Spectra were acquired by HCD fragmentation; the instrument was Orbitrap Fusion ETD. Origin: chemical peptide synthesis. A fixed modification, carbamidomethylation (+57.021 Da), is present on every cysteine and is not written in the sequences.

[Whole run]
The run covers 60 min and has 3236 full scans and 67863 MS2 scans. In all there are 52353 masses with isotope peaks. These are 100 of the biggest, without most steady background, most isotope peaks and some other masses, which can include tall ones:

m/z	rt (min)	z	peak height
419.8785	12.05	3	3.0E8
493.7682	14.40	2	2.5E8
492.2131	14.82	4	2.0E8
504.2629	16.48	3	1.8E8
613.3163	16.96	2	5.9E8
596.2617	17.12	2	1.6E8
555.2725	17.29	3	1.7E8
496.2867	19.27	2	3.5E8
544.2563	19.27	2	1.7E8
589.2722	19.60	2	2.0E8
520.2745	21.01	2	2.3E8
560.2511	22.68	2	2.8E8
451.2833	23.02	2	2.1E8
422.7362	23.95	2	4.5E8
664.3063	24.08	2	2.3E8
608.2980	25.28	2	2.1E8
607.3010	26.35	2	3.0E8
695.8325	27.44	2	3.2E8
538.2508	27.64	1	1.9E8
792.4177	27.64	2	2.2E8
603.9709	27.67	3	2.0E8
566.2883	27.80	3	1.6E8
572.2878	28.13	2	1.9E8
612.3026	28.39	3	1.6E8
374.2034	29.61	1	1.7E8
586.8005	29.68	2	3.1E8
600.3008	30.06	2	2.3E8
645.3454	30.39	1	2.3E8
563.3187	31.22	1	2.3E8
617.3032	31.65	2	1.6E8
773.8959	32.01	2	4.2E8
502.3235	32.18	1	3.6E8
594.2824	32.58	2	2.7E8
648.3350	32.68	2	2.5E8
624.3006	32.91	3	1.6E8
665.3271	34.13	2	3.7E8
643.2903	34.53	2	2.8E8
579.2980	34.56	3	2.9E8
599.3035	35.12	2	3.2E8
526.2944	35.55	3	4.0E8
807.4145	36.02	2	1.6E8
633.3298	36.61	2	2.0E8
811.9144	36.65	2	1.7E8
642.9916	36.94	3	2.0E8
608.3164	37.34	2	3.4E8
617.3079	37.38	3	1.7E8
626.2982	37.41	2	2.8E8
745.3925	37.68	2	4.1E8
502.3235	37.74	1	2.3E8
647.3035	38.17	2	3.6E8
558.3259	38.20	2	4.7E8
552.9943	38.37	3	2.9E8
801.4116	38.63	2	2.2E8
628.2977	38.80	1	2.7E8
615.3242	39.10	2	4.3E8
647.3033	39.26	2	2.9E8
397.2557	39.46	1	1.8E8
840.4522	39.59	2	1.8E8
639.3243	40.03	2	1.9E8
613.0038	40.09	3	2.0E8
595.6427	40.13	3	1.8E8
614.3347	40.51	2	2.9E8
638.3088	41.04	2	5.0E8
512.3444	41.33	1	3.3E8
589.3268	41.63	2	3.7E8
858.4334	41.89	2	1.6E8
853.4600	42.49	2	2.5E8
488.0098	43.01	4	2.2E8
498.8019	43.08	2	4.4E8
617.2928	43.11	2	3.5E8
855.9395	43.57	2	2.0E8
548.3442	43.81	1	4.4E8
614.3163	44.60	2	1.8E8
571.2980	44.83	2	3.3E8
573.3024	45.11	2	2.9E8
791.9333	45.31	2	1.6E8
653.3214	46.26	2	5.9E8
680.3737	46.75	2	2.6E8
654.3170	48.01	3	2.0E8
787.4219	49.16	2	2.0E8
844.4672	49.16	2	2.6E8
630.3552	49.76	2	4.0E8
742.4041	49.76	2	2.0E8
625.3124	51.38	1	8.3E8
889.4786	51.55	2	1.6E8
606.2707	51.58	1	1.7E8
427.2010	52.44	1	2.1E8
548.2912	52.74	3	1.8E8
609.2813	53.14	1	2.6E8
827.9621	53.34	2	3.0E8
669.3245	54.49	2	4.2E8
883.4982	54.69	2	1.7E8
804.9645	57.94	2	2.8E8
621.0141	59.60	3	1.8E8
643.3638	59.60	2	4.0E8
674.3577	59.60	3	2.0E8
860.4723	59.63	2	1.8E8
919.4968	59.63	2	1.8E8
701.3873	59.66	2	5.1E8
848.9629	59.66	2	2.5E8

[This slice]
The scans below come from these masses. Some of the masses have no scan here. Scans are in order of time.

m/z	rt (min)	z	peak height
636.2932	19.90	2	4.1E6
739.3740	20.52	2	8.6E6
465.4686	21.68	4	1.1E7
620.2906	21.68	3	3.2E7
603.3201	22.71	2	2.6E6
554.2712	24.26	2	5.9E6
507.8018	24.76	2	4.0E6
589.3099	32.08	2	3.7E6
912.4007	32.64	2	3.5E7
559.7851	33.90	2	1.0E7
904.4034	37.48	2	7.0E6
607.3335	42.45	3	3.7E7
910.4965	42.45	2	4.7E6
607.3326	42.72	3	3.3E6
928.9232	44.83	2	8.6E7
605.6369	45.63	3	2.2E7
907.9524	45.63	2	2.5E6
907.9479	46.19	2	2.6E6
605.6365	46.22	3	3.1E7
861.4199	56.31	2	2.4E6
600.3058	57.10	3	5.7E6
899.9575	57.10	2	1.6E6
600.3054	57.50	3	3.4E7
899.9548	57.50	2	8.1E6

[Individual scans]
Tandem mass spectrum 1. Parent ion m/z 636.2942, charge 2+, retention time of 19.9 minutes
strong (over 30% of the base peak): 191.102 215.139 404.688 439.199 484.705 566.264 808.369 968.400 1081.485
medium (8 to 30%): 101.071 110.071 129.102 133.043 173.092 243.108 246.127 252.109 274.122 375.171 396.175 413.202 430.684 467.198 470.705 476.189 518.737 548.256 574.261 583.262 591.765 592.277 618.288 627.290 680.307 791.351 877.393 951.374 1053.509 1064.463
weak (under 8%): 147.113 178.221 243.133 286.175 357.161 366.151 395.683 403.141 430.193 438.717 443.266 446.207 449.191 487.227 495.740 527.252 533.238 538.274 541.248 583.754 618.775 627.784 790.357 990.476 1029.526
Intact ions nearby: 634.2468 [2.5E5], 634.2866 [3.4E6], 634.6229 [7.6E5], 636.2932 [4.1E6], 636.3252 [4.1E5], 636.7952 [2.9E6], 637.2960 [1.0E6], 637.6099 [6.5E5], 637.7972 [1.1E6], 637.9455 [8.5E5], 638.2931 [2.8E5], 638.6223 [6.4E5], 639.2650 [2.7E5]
Proposed peptide: GGHNTVNQCLTA
How sure: secure, 99%
Runners-up: -
Peaks accounted for: {"101.071": "Imm-Q", "110.071": "Imm-H", "133.043": "Imm-C(cam)", "173.092": "y2-18", "191.102": "y2", "215.139": "int. LT", "243.108": "int. NQ", "246.127": "int. CL-28", "252.109": "b3", "274.122": "int. CL", "286.175": "y3-18", "357.161": "int. CLT-18", "366.151": "b4", "375.171": "int. CLT", "395.683": "b8-18^2+", "396.175": "b8-17^2+", "403.141": "int. NQC", "404.688": "b8^2+", "439.199": "a5", "446.207": "y4-18", "449.191": "b5-18", "467.198": "b5", "476.189": "b9-17^2+", "484.705": "b9^2+", "538.274": "a6", "541.248": "b10^2+", "548.256": "b6-18", "566.264": "b6", "574.261": "y5-18", "583.262": "b11-17^2+", "583.754": "b11-17^2+ isotope", "591.765": "b11^2+", "592.277": "y5", "627.290": "parent-18^2+", "627.784": "parent-17^2+", "680.307": "b7", "790.357": "b8-18", "791.351": "b8-17", "808.369": "b8", "951.374": "b9-17", "968.400": "b9", "1064.463": "b10-17", "1081.485": "b10"}

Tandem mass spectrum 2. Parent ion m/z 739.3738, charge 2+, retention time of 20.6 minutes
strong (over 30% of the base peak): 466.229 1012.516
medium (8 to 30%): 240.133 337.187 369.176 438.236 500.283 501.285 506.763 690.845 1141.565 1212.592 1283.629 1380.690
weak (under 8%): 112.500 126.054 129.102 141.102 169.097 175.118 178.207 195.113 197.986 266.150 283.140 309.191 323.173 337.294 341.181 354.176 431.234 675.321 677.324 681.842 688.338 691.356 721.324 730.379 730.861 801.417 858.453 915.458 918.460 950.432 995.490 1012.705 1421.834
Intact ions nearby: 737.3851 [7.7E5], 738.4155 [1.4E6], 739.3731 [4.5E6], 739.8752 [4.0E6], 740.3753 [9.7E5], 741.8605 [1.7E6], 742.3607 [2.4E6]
Proposed peptide: PPAAEPGGLQEQAGR
How sure: secure, 99%
Runners-up: -
Peaks accounted for: {"141.102": "int. PA-28", "169.097": "int. PA", "175.118": "y1", "195.113": "b2", "240.133": "int. PAA", "266.150": "b3", "309.191": "a4", "337.187": "b4", "369.176": "int. PAAE", "431.234": "y4", "438.236": "a5", "466.229": "b5", "506.763": "y10^2+", "677.324": "b8", "681.842": "y14-18^2+", "688.338": "y6", "690.845": "y14^2+", "691.356": "y14^2+ isotope", "730.379": "parent-18^2+", "730.861": "parent-17^2+", "801.417": "y7", "858.453": "y8", "915.458": "y9", "918.460": "b10", "995.490": "y10-17", "1012.516": "y10", "1141.565": "y11", "1212.592": "y12", "1283.629": "y13", "1380.690": "y14"}

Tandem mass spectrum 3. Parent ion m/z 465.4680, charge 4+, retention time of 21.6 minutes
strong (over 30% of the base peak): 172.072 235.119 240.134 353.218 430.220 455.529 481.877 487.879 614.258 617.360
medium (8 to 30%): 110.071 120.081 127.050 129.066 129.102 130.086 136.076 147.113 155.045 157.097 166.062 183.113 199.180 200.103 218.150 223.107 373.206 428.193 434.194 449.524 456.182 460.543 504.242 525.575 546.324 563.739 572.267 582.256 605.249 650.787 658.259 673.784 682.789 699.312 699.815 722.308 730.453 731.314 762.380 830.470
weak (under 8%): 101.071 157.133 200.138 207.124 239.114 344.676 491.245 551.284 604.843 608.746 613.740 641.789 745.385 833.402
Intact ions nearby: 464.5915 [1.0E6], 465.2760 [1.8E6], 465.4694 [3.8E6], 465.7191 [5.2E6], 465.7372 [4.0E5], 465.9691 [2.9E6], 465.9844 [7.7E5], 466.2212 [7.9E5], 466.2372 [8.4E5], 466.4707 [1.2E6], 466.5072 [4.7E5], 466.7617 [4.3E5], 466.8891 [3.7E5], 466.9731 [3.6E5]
Proposed peptide: GNILPHTYCDHM(+15.99)SVAK
How sure: secure, 99%
Runners-up: -
Peaks accounted for: {"110.071": "Imm-H", "129.102": "y1-18", "130.086": "y1-17", "136.076": "Imm-Y", "147.113": "y1", "155.045": "b2-17", "172.072": "b2", "200.138": "y2-18", "218.150": "y2", "344.676": "y6^2+", "455.529": "y11^3+", "487.879": "y12^3+", "525.575": "y13^3+", "551.284": "y5", "563.739": "y9^2+", "582.256": "y10-64^2+", "605.249": "y10-18^2+", "614.258": "y10^2+", "650.787": "y11-64^2+", "673.784": "y11-18^2+", "682.789": "y11^2+", "699.312": "y12-64^2+", "699.815": "y12-64^2+ isotope", "722.308": "y12-18^2+", "731.314": "y12^2+"}

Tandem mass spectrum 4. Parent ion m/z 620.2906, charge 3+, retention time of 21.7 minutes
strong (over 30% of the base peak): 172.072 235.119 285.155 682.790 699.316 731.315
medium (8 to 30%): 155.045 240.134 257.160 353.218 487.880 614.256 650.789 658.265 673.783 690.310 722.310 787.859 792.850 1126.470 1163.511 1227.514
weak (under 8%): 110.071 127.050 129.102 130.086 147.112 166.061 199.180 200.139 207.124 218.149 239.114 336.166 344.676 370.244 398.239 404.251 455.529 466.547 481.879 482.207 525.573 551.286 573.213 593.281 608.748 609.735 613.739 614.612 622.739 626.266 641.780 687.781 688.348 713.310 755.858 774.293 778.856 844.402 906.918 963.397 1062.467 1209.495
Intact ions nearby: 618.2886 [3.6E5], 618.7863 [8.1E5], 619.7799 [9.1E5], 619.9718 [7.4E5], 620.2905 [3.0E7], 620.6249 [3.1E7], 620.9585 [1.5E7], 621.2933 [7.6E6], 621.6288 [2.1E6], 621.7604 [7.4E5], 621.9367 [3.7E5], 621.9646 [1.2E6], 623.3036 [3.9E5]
Same neutral mass as scan 3, at another charge and at about the same time. Recurring here: that scan's y1, y2, y5, y6^2+, y10^2+, y11^2+, y12^2+ and y13^3+.
Proposed peptide: GNILPHTYCDHM(+15.99)SVAK
How sure: secure, 99%
Runners-up: -
Peaks accounted for: {"110.071": "Imm-H", "129.102": "y1-18", "130.086": "y1-17", "147.112": "y1", "155.045": "b2-17", "172.072": "b2", "200.139": "y2-18", "207.124": "int. PH-28", "218.149": "y2", "235.119": "int. PH", "239.114": "int. HT", "257.160": "a3", "285.155": "b3", "336.166": "y6-17^2+", "344.676": "y6^2+", "370.244": "a4", "398.239": "b4", "404.251": "y4", "482.207": "y8^2+", "525.573": "y13^3+", "551.286": "y5", "614.256": "y10^2+", "614.612": "parent-17^3+", "650.789": "y11-64^2+", "673.783": "y11-18^2+", "682.790": "y11^2+", "688.348": "y6", "699.316": "y12-64^2+", "722.310": "y12-18^2+", "731.315": "y12^2+", "755.858": "y13-64^2+", "774.293": "int. PHTYCD", "778.856": "y13-18^2+", "787.859": "y13^2+", "844.402": "y14^2+", "963.397": "y8", "1062.467": "y9-64", "1126.470": "y9", "1163.511": "y10-64", "1209.495": "y10-18", "1227.514": "y10"}

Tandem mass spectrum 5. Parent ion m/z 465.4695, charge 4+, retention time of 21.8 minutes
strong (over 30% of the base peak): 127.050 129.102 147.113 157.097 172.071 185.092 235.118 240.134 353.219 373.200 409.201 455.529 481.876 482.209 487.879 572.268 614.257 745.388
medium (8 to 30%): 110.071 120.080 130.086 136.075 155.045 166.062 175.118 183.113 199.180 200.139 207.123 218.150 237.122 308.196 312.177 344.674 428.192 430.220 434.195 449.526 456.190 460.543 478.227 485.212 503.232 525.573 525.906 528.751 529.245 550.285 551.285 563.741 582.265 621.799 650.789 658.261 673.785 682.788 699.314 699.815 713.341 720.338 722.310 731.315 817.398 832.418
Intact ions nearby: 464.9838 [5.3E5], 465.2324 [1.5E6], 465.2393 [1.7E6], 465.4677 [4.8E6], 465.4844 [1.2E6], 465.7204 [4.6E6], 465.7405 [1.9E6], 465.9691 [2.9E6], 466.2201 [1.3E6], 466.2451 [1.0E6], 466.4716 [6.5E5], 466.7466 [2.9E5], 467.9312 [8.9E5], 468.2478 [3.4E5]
The same neutral mass as scan 4, in a different charge state and at about the same time. Recurring here: that scan's y2, y5, y6^2+, y8^2+, y10^2+, y11^2+, y12^2+ and y13^3+.
Proposed peptide: GNILPHTYCDHM(+15.99)SVAK
How sure: secure, 99%
Runners-up: -
Peaks accounted for: {"110.071": "Imm-H", "129.102": "y1-18", "130.086": "y1-17", "136.075": "Imm-Y", "147.113": "y1", "155.045": "b2-17", "172.071": "b2", "200.139": "y2-18", "218.150": "y2", "344.674": "y6^2+", "455.529": "y11^3+", "482.209": "y8^2+", "487.879": "y12^3+", "525.573": "y13^3+", "525.906": "y13^3+ isotope", "528.751": "b9^2+", "529.245": "b9^2+ isotope", "551.285": "y5", "563.741": "y9^2+", "582.265": "y10-64^2+", "614.257": "y10^2+", "650.789": "y11-64^2+", "673.785": "y11-18^2+", "682.788": "y11^2+", "699.314": "y12-64^2+", "699.815": "y12-64^2+ isotope", "722.310": "y12-18^2+", "731.315": "y12^2+"}

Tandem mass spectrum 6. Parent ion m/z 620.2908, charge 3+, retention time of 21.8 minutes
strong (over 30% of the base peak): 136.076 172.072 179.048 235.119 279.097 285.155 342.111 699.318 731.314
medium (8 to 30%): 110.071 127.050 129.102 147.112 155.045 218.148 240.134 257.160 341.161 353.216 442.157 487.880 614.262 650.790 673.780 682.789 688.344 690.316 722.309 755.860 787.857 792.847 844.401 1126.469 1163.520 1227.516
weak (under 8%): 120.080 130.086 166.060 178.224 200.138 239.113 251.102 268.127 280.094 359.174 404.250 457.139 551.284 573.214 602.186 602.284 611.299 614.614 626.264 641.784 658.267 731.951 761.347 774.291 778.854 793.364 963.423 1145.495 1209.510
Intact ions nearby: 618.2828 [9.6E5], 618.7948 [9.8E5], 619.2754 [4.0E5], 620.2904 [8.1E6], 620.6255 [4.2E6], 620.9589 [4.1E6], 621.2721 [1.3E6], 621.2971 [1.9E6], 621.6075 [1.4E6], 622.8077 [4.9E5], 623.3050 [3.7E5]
Same precursor as scan 4 and at about the same time. The peaks in common include that scan's y6, y9, y10, y10^2+, y11^2+, y12^2+, y13^2+ and y14^2+.
Proposed peptide: GNILPHTYCDHM(+15.99)SVAK
How sure: secure, 99%
Runners-up: -
Peaks accounted for: {"110.071": "Imm-H", "129.102": "y1-18", "130.086": "y1-17", "136.076": "Imm-Y", "147.112": "y1", "155.045": "b2-17", "172.072": "b2", "200.138": "y2-18", "218.148": "y2", "235.119": "int. PH", "239.113": "int. HT", "257.160": "a3", "268.127": "b3-17", "285.155": "b3", "404.250": "y4", "551.284": "y5", "614.262": "y10^2+", "614.614": "parent-17^3+", "650.790": "y11-64^2+", "673.780": "y11-18^2+", "682.789": "y11^2+", "688.344": "y6", "699.318": "y12-64^2+", "722.309": "y12-18^2+", "731.314": "y12^2+", "755.860": "y13-64^2+", "774.291": "int. PHTYCD", "778.854": "y13-18^2+", "787.857": "y13^2+", "844.401": "y14^2+", "1126.469": "y9", "1163.520": "y10-64", "1209.510": "y10-18", "1227.516": "y10"}

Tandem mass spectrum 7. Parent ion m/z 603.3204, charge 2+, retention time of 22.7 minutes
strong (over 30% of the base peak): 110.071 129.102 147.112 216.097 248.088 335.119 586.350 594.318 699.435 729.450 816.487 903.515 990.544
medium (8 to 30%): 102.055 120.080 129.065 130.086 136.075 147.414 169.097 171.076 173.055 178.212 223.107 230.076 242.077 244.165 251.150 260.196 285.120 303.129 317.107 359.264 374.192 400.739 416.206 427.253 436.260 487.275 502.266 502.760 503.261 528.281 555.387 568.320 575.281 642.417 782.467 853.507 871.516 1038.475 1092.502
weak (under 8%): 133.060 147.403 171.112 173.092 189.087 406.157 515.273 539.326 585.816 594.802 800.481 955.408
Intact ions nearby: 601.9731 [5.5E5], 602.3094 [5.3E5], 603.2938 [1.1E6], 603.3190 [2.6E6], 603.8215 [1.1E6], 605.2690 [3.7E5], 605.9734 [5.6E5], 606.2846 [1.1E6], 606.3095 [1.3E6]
Proposed peptide: TNSSSSSPVVLK
How sure: secure, 98%
Runners-up: -
Peaks accounted for: {"129.102": "y1-18", "130.086": "y1-17", "147.112": "y1", "216.097": "b2", "260.196": "y2", "285.120": "b3-18", "303.129": "b3", "359.264": "y3", "555.387": "y5", "594.318": "parent-18^2+", "594.802": "parent-17^2+", "642.417": "y6", "729.450": "y7", "816.487": "y8", "903.515": "y9", "990.544": "y10"}

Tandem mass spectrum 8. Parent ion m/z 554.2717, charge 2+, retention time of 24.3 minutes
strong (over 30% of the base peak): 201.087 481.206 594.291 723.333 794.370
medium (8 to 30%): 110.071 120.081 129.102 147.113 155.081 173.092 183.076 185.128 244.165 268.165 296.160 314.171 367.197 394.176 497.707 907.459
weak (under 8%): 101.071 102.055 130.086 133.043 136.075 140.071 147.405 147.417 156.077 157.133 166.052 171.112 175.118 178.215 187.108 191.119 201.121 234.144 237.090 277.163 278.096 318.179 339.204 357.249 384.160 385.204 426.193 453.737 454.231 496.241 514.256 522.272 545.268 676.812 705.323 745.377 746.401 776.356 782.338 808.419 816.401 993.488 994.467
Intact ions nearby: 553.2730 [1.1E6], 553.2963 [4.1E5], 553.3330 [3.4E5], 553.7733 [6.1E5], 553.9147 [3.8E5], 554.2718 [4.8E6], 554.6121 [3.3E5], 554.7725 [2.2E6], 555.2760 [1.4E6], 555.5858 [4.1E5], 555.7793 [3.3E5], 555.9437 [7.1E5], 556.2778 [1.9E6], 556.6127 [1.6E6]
Proposed peptide: EAIAELSCSK
How sure: secure, 99%
Runners-up: -
Peaks accounted for: {"102.055": "a1", "129.102": "y1-18", "130.086": "y1-17", "133.043": "Imm-C(cam)", "147.113": "y1", "157.133": "int. AI-28", "173.092": "a2", "183.076": "b2-18", "185.128": "int. AI", "201.087": "b2", "201.121": "int. LS", "234.144": "y2", "296.160": "b3-18", "314.171": "b3", "367.197": "b4-18", "385.204": "b4", "394.176": "y3", "454.231": "y8^2+", "481.206": "y4", "496.241": "b5-18", "545.268": "parent-18^2+", "594.291": "y5", "705.323": "y6-18", "723.333": "y6", "776.356": "y7-18", "794.370": "y7", "907.459": "y8"}

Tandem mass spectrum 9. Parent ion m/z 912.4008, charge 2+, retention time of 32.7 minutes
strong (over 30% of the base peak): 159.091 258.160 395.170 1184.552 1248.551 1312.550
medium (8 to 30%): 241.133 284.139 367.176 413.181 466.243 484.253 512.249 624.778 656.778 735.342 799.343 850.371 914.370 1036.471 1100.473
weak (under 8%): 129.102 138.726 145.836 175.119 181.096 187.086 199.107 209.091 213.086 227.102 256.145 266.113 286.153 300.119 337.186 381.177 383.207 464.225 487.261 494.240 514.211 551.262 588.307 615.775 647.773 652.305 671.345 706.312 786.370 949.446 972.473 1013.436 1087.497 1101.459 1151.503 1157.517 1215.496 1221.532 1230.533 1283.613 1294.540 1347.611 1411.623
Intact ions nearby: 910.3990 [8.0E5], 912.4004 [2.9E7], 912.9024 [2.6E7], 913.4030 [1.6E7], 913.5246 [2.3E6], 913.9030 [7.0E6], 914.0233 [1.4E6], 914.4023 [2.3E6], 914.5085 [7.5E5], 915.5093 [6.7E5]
Proposed peptide: EPWVPDSVDM(+15.99)TSAM(+15.99)AR
How sure: secure, 99%
Runners-up: -
Peaks accounted for: {"159.091": "Imm-W", "175.119": "y1", "199.107": "a2", "209.091": "b2-18", "213.086": "int. PD", "227.102": "b2", "256.145": "int. PW-28", "258.160": "int. WV-28", "284.139": "int. PW", "286.153": "int. WV", "300.119": "int. PDS", "383.207": "int. PWV", "395.170": "b3-18", "413.181": "b3", "464.225": "y4", "484.253": "a4", "487.261": "y5-64", "494.240": "b4-18", "512.249": "b4", "514.211": "int. PDSVD", "551.262": "y5", "588.307": "y6-64", "624.778": "y12-64^2+", "647.773": "y12-18^2+", "652.305": "y6", "656.778": "y12^2+", "706.312": "y13^2+", "735.342": "y7-64", "799.343": "y7", "850.371": "y8-64", "914.370": "y8", "949.446": "y9-64", "1013.436": "y9", "1036.471": "y10-64", "1100.473": "y10", "1101.459": "y10 isotope", "1151.503": "y11-64", "1215.496": "y11", "1248.551": "y12-64", "1294.540": "y12-18", "1312.550": "y12", "1347.611": "y13-64", "1411.623": "y13"}

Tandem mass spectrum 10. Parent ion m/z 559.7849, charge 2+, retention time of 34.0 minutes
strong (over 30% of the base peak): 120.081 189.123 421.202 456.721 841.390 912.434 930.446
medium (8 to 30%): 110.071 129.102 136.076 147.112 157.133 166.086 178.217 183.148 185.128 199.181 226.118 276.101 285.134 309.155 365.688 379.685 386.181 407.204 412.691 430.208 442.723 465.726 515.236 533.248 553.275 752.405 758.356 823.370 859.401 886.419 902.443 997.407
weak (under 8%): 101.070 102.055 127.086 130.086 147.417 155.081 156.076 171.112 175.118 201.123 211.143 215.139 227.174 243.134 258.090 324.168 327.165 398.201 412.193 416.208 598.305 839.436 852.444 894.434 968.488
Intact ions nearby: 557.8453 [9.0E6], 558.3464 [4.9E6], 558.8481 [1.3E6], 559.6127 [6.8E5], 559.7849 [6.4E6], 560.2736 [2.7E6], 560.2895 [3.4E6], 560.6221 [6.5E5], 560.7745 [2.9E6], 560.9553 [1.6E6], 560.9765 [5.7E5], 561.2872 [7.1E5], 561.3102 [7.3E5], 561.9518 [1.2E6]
Proposed peptide: FHTFPQTAIG
How sure: secure, 99%
Runners-up: -
Peaks accounted for: {"101.070": "Imm-Q", "110.071": "Imm-H", "120.081": "Imm-F", "157.133": "int. AI-28", "171.112": "y2-18", "185.128": "int. AI", "189.123": "y2", "226.118": "int. PQ", "285.134": "b2", "309.155": "int. PQT-18", "327.165": "int. PQT", "379.685": "b6^2+", "386.181": "b3", "398.201": "int. PQTA", "421.202": "b7-18^2+", "430.208": "b7^2+", "456.721": "b8-18^2+", "465.726": "b8^2+", "515.236": "b4-18", "533.248": "b4", "758.356": "b6", "841.390": "b7-18", "859.401": "b7", "902.443": "a8", "912.434": "b8-18", "930.446": "b8"}

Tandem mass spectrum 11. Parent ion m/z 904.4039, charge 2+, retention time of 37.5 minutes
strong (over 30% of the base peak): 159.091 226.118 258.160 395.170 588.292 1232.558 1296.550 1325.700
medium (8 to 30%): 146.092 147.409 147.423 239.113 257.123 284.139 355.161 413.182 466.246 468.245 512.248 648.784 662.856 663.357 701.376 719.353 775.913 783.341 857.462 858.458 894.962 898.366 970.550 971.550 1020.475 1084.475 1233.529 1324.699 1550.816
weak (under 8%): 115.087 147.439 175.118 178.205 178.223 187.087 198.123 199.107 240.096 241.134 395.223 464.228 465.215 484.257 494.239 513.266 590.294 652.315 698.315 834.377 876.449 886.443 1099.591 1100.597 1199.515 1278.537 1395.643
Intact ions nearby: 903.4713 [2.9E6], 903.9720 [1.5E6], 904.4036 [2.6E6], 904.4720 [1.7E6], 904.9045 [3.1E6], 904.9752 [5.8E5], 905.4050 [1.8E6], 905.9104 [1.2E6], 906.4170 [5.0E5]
Against scan 9, the neutral mass is about 15.99 Da lighter. Recurring here: that scan's b3, b4, y1, y4 and y6. Shifted by that mass: that scan's y7 to 783.341, y8 to 898.366, y10 to 1084.475, y11 to 1199.515, y12 to 1296.550.
Proposed peptide: EPWVPDSVDMTSAM(+15.99)AR
How sure: probable, 95%
Runners-up: -
Peaks accounted for: {"159.091": "Imm-W", "175.118": "y1", "199.107": "a2", "395.170": "b3-18", "413.182": "b3", "464.228": "y4", "484.257": "a4", "494.239": "b4-18", "512.248": "b4", "648.784": "y12^2+", "652.315": "y6", "698.315": "y13^2+", "719.353": "y7-64", "783.341": "y7", "834.377": "y8-64", "898.366": "y8", "1020.475": "y10-64", "1084.475": "y10", "1199.515": "y11", "1232.558": "y12-64", "1278.537": "y12-18", "1296.550": "y12", "1395.643": "y13"}

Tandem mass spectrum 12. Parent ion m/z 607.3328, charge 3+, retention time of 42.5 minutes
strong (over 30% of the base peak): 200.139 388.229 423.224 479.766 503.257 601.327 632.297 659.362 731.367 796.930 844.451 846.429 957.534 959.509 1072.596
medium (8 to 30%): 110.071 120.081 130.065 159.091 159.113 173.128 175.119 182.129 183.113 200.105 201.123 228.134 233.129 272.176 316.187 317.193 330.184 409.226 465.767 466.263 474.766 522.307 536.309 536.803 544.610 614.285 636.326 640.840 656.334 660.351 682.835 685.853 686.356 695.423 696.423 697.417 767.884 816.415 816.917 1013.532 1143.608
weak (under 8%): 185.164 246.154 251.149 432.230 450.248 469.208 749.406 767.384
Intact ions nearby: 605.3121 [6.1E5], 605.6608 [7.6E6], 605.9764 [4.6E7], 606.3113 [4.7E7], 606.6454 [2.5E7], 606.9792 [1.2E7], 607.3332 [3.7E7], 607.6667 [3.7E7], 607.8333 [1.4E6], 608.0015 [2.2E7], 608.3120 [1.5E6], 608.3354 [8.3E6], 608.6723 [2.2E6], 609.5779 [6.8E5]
Proposed peptide: QVAQLHWILVEDAAAR
How sure: secure, 99%
Runners-up: -
Peaks accounted for: {"110.071": "Imm-H", "159.091": "Imm-W", "175.119": "y1", "200.105": "int. AQ", "200.139": "a2", "228.134": "b2", "246.154": "y2", "251.149": "int. LH", "317.193": "y3", "330.184": "b6-18^2+", "388.229": "y4", "423.224": "b7-18^2+", "432.230": "b7^2+", "450.248": "int. AQLH", "479.766": "b8-18^2+", "503.257": "y5", "522.307": "b5-18", "536.309": "b9-18^2+", "536.803": "b9-17^2+", "601.327": "parent-18^3+", "614.285": "y6-18", "632.297": "y6", "640.840": "y11^2+", "659.362": "b11^2+", "660.351": "b6-17", "731.367": "y7", "796.930": "y14^2+", "844.451": "y8", "846.429": "b7-17", "957.534": "y9", "959.509": "b8-17", "1072.596": "b9-17", "1143.608": "y10"}

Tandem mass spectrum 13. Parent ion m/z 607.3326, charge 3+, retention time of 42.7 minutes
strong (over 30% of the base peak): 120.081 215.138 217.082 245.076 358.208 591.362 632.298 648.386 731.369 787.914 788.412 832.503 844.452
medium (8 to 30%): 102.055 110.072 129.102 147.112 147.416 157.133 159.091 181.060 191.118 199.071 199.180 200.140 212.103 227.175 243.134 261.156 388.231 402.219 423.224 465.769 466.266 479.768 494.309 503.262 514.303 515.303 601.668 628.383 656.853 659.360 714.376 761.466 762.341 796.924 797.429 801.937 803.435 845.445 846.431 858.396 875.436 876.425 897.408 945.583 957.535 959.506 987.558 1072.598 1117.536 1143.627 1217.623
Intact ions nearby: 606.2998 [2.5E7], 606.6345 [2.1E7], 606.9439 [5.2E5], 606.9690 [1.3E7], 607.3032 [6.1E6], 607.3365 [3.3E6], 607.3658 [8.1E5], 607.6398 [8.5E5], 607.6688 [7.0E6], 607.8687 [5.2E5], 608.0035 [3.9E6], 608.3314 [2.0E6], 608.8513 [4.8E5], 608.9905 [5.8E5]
Same precursor as scan 12 and at about the same time. The peaks in common include that scan's y4, y5, y6, y7, y8, y9, y10 and y14^2+.
Proposed peptide: QVAQLHWILVEDAAAR
How sure: secure, 99%
Runners-up: -
Peaks accounted for: {"102.055": "Imm-E", "110.072": "Imm-H", "159.091": "Imm-W", "200.140": "a2", "243.134": "y5-18^2+", "388.231": "y4", "423.224": "b7-18^2+", "479.768": "b8-18^2+", "503.262": "y5", "601.668": "parent-17^3+", "632.298": "y6", "659.360": "b11^2+", "731.369": "y7", "787.914": "b14^2+", "788.412": "y14-17^2+", "796.924": "y14^2+", "797.429": "y14^2+ isotope", "844.452": "y8", "845.445": "b7-18", "846.431": "b7-17", "957.535": "y9", "959.506": "b8-17", "1072.598": "b9-17", "1143.627": "y10"}

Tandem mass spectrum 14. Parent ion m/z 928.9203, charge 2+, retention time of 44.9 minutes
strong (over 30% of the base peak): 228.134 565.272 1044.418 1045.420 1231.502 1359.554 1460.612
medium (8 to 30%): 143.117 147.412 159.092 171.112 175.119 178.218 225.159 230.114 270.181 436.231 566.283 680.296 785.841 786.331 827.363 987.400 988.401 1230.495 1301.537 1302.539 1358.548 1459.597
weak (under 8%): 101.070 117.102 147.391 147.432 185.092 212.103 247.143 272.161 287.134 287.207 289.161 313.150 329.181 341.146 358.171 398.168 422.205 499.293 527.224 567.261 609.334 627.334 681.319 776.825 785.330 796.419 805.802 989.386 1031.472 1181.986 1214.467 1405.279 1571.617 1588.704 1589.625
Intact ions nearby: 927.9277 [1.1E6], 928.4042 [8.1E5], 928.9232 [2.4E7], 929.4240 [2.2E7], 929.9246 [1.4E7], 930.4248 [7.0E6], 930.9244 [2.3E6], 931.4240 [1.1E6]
Proposed peptide: GLVQTGAWGCFDEFNR
How sure: secure, 99%
Runners-up: -
Peaks accounted for: {"101.070": "Imm-Q", "143.117": "a2", "159.092": "Imm-W", "171.112": "b2", "175.119": "y1", "212.103": "int. TGA-18", "230.114": "int. TGA", "270.181": "b3", "287.134": "int. QTG", "289.161": "y2", "329.181": "int. VQT", "358.171": "int. QTGA", "436.231": "y3", "499.293": "b5", "565.272": "y4", "566.283": "y4 isotope", "609.334": "b7-18", "627.334": "b7", "680.296": "y5", "785.330": "y13-18^2+", "827.363": "y6", "987.400": "y7", "1044.418": "y8", "1230.495": "y9", "1301.537": "y10", "1358.548": "y11", "1459.597": "y12"}

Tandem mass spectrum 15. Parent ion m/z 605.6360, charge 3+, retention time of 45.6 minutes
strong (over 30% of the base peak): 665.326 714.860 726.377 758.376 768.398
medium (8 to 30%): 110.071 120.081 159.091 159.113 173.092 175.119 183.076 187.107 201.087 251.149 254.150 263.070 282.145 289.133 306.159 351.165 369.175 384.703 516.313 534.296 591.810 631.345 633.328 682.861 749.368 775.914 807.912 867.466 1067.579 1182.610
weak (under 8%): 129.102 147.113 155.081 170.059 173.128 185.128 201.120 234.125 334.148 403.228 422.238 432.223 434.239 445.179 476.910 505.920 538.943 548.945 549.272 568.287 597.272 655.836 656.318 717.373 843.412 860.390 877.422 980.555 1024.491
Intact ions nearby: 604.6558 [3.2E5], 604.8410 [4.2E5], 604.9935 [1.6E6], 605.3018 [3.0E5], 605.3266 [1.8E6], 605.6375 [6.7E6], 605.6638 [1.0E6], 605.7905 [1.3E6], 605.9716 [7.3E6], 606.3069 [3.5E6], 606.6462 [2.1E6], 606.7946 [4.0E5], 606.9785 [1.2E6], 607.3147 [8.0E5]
Proposed peptide: EAVSVM(+15.99)DSLVHDILDR
How sure: secure, 99%
Runners-up: -
Peaks accounted for: {"110.071": "Imm-H", "159.113": "int. VS-28", "173.092": "a2", "173.128": "int. SL-28", "175.119": "y1", "183.076": "b2-18", "187.107": "int. VS", "201.087": "b2", "201.120": "int. SL", "263.070": "int. M(+15.99)D", "282.145": "b3-18", "334.148": "int. SVM(+15.99)", "369.175": "b4-18", "384.703": "y6^2+", "403.228": "y3", "434.239": "y7^2+", "505.920": "y13^3+", "516.313": "y4", "534.296": "y9^2+", "538.943": "y14^3+", "591.810": "y10^2+", "631.345": "y5", "633.328": "y11-64^2+", "656.318": "y11-18^2+", "665.326": "y11^2+", "682.861": "y12-64^2+", "714.860": "y12^2+", "726.377": "y13-64^2+", "749.368": "y13-18^2+", "758.376": "y13^2+", "768.398": "y6", "775.914": "y14-64^2+", "807.912": "y14^2+", "867.466": "y7", "980.555": "y8", "1067.579": "y9", "1182.610": "y10"}

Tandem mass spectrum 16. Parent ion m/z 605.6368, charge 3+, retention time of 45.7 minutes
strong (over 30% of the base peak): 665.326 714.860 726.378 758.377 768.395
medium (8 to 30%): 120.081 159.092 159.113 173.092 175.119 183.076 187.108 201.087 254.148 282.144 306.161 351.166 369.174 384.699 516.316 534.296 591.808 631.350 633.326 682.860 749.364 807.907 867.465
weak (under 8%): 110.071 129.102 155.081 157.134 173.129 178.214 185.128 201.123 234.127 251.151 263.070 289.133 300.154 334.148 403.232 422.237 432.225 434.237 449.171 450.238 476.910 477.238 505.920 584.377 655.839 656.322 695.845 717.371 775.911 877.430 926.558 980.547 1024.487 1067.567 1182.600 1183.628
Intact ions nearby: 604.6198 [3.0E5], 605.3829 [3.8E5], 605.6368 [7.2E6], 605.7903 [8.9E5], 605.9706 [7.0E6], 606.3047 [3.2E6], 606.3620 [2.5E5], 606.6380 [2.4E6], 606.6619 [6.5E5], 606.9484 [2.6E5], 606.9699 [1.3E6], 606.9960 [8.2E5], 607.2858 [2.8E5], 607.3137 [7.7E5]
The same precursor as scan 15 and at about the same time. The peaks in common include that scan's y9^2+, y10, y10^2+, y11^2+, y12^2+, y13^2+, y13^3+ and y14^2+.
Proposed peptide: EAVSVM(+15.99)DSLVHDILDR
How sure: secure, 99%
Runners-up: -
Peaks accounted for: {"110.071": "Imm-H", "159.113": "int. VS-28", "173.092": "a2", "173.129": "int. SL-28", "175.119": "y1", "183.076": "b2-18", "187.108": "int. VS", "201.087": "b2", "201.123": "int. SL", "263.070": "int. M(+15.99)D", "282.144": "b3-18", "300.154": "b3", "334.148": "int. SVM(+15.99)", "369.174": "b4-18", "384.699": "y6^2+", "403.232": "y3", "434.237": "y7^2+", "449.171": "int. SVM(+15.99)D", "505.920": "y13^3+", "516.316": "y4", "534.296": "y9^2+", "591.808": "y10^2+", "631.350": "y5", "633.326": "y11-64^2+", "656.322": "y11-18^2+", "665.326": "y11^2+", "682.860": "y12-64^2+", "714.860": "y12^2+", "726.378": "y13-64^2+", "749.364": "y13-18^2+", "758.377": "y13^2+", "768.395": "y6", "775.911": "y14-64^2+", "807.907": "y14^2+", "867.465": "y7", "980.547": "y8", "1067.567": "y9", "1182.600": "y10"}

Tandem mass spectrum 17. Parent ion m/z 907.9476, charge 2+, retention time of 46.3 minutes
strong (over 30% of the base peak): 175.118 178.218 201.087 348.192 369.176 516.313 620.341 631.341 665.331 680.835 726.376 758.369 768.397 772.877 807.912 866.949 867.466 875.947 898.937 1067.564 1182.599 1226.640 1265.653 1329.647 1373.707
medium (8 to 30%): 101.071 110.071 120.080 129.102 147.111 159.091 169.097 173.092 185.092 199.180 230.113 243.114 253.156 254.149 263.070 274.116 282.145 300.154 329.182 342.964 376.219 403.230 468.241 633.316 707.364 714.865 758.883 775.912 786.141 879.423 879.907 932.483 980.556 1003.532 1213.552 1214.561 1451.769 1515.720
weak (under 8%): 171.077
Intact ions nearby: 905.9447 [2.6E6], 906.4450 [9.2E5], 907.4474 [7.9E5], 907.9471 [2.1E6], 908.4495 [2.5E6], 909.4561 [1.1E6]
The same neutral mass as scan 15, at another charge. The peaks in common include scan 15's y6, y7, y8, y10, y11^2+, y12^2+, y13^2+ and y14^2+.
Proposed peptide: EAVSVM(+15.99)DSLVHDILDR
How sure: secure, 99%
Runners-up: -
Peaks accounted for: {"110.071": "Imm-H", "173.092": "a2", "175.118": "y1", "201.087": "b2", "263.070": "int. M(+15.99)D", "282.145": "b3-18", "300.154": "b3", "369.176": "b4-18", "403.230": "y3", "468.241": "b5-18", "516.313": "y4", "631.341": "y5", "665.331": "y11^2+", "714.865": "y12^2+", "726.376": "y13-64^2+", "758.369": "y13^2+", "758.883": "y13^2+ isotope", "768.397": "y6", "775.912": "y14-64^2+", "807.912": "y14^2+", "867.466": "y7", "875.947": "parent-64^2+", "898.937": "parent-18^2+", "980.556": "y8", "1182.599": "y10", "1265.653": "y11-64", "1329.647": "y11", "1515.720": "y13"}

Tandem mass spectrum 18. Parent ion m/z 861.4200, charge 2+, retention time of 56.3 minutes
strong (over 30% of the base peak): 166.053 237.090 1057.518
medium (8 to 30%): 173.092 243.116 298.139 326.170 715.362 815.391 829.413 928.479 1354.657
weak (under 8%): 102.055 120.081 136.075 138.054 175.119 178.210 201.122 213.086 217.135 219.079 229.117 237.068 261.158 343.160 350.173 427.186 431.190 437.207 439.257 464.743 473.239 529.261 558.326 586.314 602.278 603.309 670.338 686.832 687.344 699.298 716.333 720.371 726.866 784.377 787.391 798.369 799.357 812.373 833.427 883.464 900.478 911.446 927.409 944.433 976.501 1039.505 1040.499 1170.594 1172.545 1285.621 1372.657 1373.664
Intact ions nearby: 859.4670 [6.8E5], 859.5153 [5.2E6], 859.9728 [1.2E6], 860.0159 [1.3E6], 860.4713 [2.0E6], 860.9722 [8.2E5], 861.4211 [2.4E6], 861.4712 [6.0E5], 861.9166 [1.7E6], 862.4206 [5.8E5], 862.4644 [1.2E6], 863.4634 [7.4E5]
Proposed peptide: IPDLFENVELDSIAM(+15.99)
How sure: secure, 99%
Runners-up: -
Peaks accounted for: {"102.055": "Imm-E", "120.081": "Imm-F", "166.053": "y1", "173.092": "y2-64", "201.122": "int. SI", "213.086": "int. PD", "219.079": "y2-18", "229.117": "int. DL", "237.090": "y2", "261.158": "int. LF", "326.170": "b3", "343.160": "int. ENV", "350.173": "y3", "437.207": "y4", "439.257": "b4", "473.239": "int. PDLF", "558.326": "a5", "586.314": "b5", "602.278": "int. PDLFE", "715.362": "b6", "716.333": "int. PDLFEN", "812.373": "b7-17", "829.413": "b7", "900.478": "a8", "911.446": "b8-17", "928.479": "b8", "1039.505": "b9-18", "1040.499": "b9-17", "1057.518": "b9", "1170.594": "b10", "1285.621": "b11", "1354.657": "b12-18", "1372.657": "b12", "1373.664": "b12 isotope"}

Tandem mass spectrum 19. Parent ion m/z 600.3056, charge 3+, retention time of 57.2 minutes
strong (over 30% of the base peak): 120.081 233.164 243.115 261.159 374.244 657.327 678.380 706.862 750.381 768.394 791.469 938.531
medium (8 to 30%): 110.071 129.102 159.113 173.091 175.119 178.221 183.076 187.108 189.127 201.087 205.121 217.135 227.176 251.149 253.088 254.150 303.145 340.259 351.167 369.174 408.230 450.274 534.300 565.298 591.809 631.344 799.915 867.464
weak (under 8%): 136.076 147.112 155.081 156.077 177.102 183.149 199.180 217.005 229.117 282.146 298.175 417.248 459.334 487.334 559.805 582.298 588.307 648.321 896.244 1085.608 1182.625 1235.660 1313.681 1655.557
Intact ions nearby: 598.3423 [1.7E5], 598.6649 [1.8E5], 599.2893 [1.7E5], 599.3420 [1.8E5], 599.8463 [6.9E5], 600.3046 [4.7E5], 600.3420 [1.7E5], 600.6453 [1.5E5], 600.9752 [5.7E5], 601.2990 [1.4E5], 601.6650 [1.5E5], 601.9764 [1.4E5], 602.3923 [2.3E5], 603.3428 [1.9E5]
Against scan 17, this peptide measures about 15.99 Da lighter. The peaks in common include scan 17's b2, y1, y5, y6 and y7. Shifted by that mass, divided by the ion's charge: scan 17's y11^2+ to 657.327, y12^2+ to 706.862, y13^2+ to 750.381, y14^2+ to 799.915.
Proposed peptide: EAVSVMDSLVHDILDR
How sure: secure, 99%
Runners-up: -
Peaks accounted for: {"110.071": "Imm-H", "173.091": "a2", "175.119": "y1", "183.076": "b2-18", "201.087": "b2", "282.146": "b3-18", "369.174": "b4-18", "534.300": "y9^2+", "591.809": "y10^2+", "631.344": "y5", "648.321": "y11-18^2+", "657.327": "y11^2+", "706.862": "y12^2+", "750.381": "y13^2+", "768.394": "y6", "799.915": "y14^2+", "867.464": "y7", "1182.625": "y10"}

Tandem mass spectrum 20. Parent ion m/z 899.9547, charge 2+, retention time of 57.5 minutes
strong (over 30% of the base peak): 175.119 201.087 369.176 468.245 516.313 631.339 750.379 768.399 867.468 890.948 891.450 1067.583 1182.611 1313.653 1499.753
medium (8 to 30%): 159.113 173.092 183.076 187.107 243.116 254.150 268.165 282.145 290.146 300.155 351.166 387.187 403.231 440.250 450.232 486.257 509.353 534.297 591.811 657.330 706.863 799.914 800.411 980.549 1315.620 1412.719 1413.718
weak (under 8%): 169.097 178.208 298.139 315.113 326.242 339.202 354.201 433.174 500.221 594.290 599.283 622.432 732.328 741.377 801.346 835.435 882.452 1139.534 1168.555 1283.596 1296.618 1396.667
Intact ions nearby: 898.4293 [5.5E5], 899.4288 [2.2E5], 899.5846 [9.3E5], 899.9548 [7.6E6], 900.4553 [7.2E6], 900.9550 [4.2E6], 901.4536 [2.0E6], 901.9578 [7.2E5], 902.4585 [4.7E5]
Same neutral mass as scan 19, at another charge and at about the same time. The peaks in common include scan 19's y7, y9^2+, y10, y10^2+, y11^2+, y12^2+, y13^2+ and y14^2+.
Proposed peptide: EAVSVMDSLVHDILDR
How sure: secure, 99%
Runners-up: -
Peaks accounted for: {"159.113": "int. VS-28", "169.097": "int. VS-18", "173.092": "a2", "175.119": "y1", "183.076": "b2-18", "187.107": "int. VS", "201.087": "b2", "282.145": "b3-18", "290.146": "y2", "300.155": "b3", "369.176": "b4-18", "387.187": "b4", "403.231": "y3", "433.174": "int. SVMD", "468.245": "b5-18", "486.257": "b5", "516.313": "y4", "534.297": "y9^2+", "591.811": "y10^2+", "599.283": "b6-18", "631.339": "y5", "657.330": "y11^2+", "706.863": "y12^2+", "732.328": "b7", "741.377": "y13-18^2+", "750.379": "y13^2+", "768.399": "y6", "799.914": "y14^2+", "800.411": "y14^2+ isotope", "801.346": "b8-18", "835.435": "y15^2+", "867.468": "y7", "890.948": "parent-18^2+", "891.450": "parent-17^2+", "980.549": "y8", "1067.583": "y9", "1168.555": "b11", "1182.611": "y10", "1283.596": "b12", "1296.618": "y11-17", "1313.653": "y11", "1396.667": "b13", "1412.719": "y12", "1413.718": "y12 isotope", "1499.753": "y13"}

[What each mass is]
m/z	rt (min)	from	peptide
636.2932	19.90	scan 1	GGHNTVNQCLTA
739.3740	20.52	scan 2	PPAAEPGGLQEQAGR
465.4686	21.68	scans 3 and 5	GNILPHTYCDHM(+15.99)SVAK
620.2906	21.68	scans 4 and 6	GNILPHTYCDHM(+15.99)SVAK
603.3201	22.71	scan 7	TNSSSSSPVVLK
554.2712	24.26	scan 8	EAIAELSCSK
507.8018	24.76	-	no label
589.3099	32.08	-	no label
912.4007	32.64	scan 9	EPWVPDSVDM(+15.99)TSAM(+15.99)AR
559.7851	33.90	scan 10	FHTFPQTAIG
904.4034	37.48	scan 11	EPWVPDSVDMTSAM(+15.99)AR
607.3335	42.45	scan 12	QVAQLHWILVEDAAAR
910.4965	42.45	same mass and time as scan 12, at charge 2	QVAQLHWILVEDAAAR
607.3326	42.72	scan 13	QVAQLHWILVEDAAAR
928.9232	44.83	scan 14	GLVQTGAWGCFDEFNR
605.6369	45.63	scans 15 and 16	EAVSVM(+15.99)DSLVHDILDR
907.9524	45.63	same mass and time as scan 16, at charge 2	EAVSVM(+15.99)DSLVHDILDR
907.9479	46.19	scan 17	EAVSVM(+15.99)DSLVHDILDR
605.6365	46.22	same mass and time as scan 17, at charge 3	EAVSVM(+15.99)DSLVHDILDR
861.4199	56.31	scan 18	IPDLFENVELDSIAM(+15.99)
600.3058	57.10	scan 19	EAVSVMDSLVHDILDR
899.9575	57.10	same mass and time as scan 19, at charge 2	EAVSVMDSLVHDILDR
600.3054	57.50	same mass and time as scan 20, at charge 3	EAVSVMDSLVHDILDR
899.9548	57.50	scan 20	EAVSVMDSLVHDILDR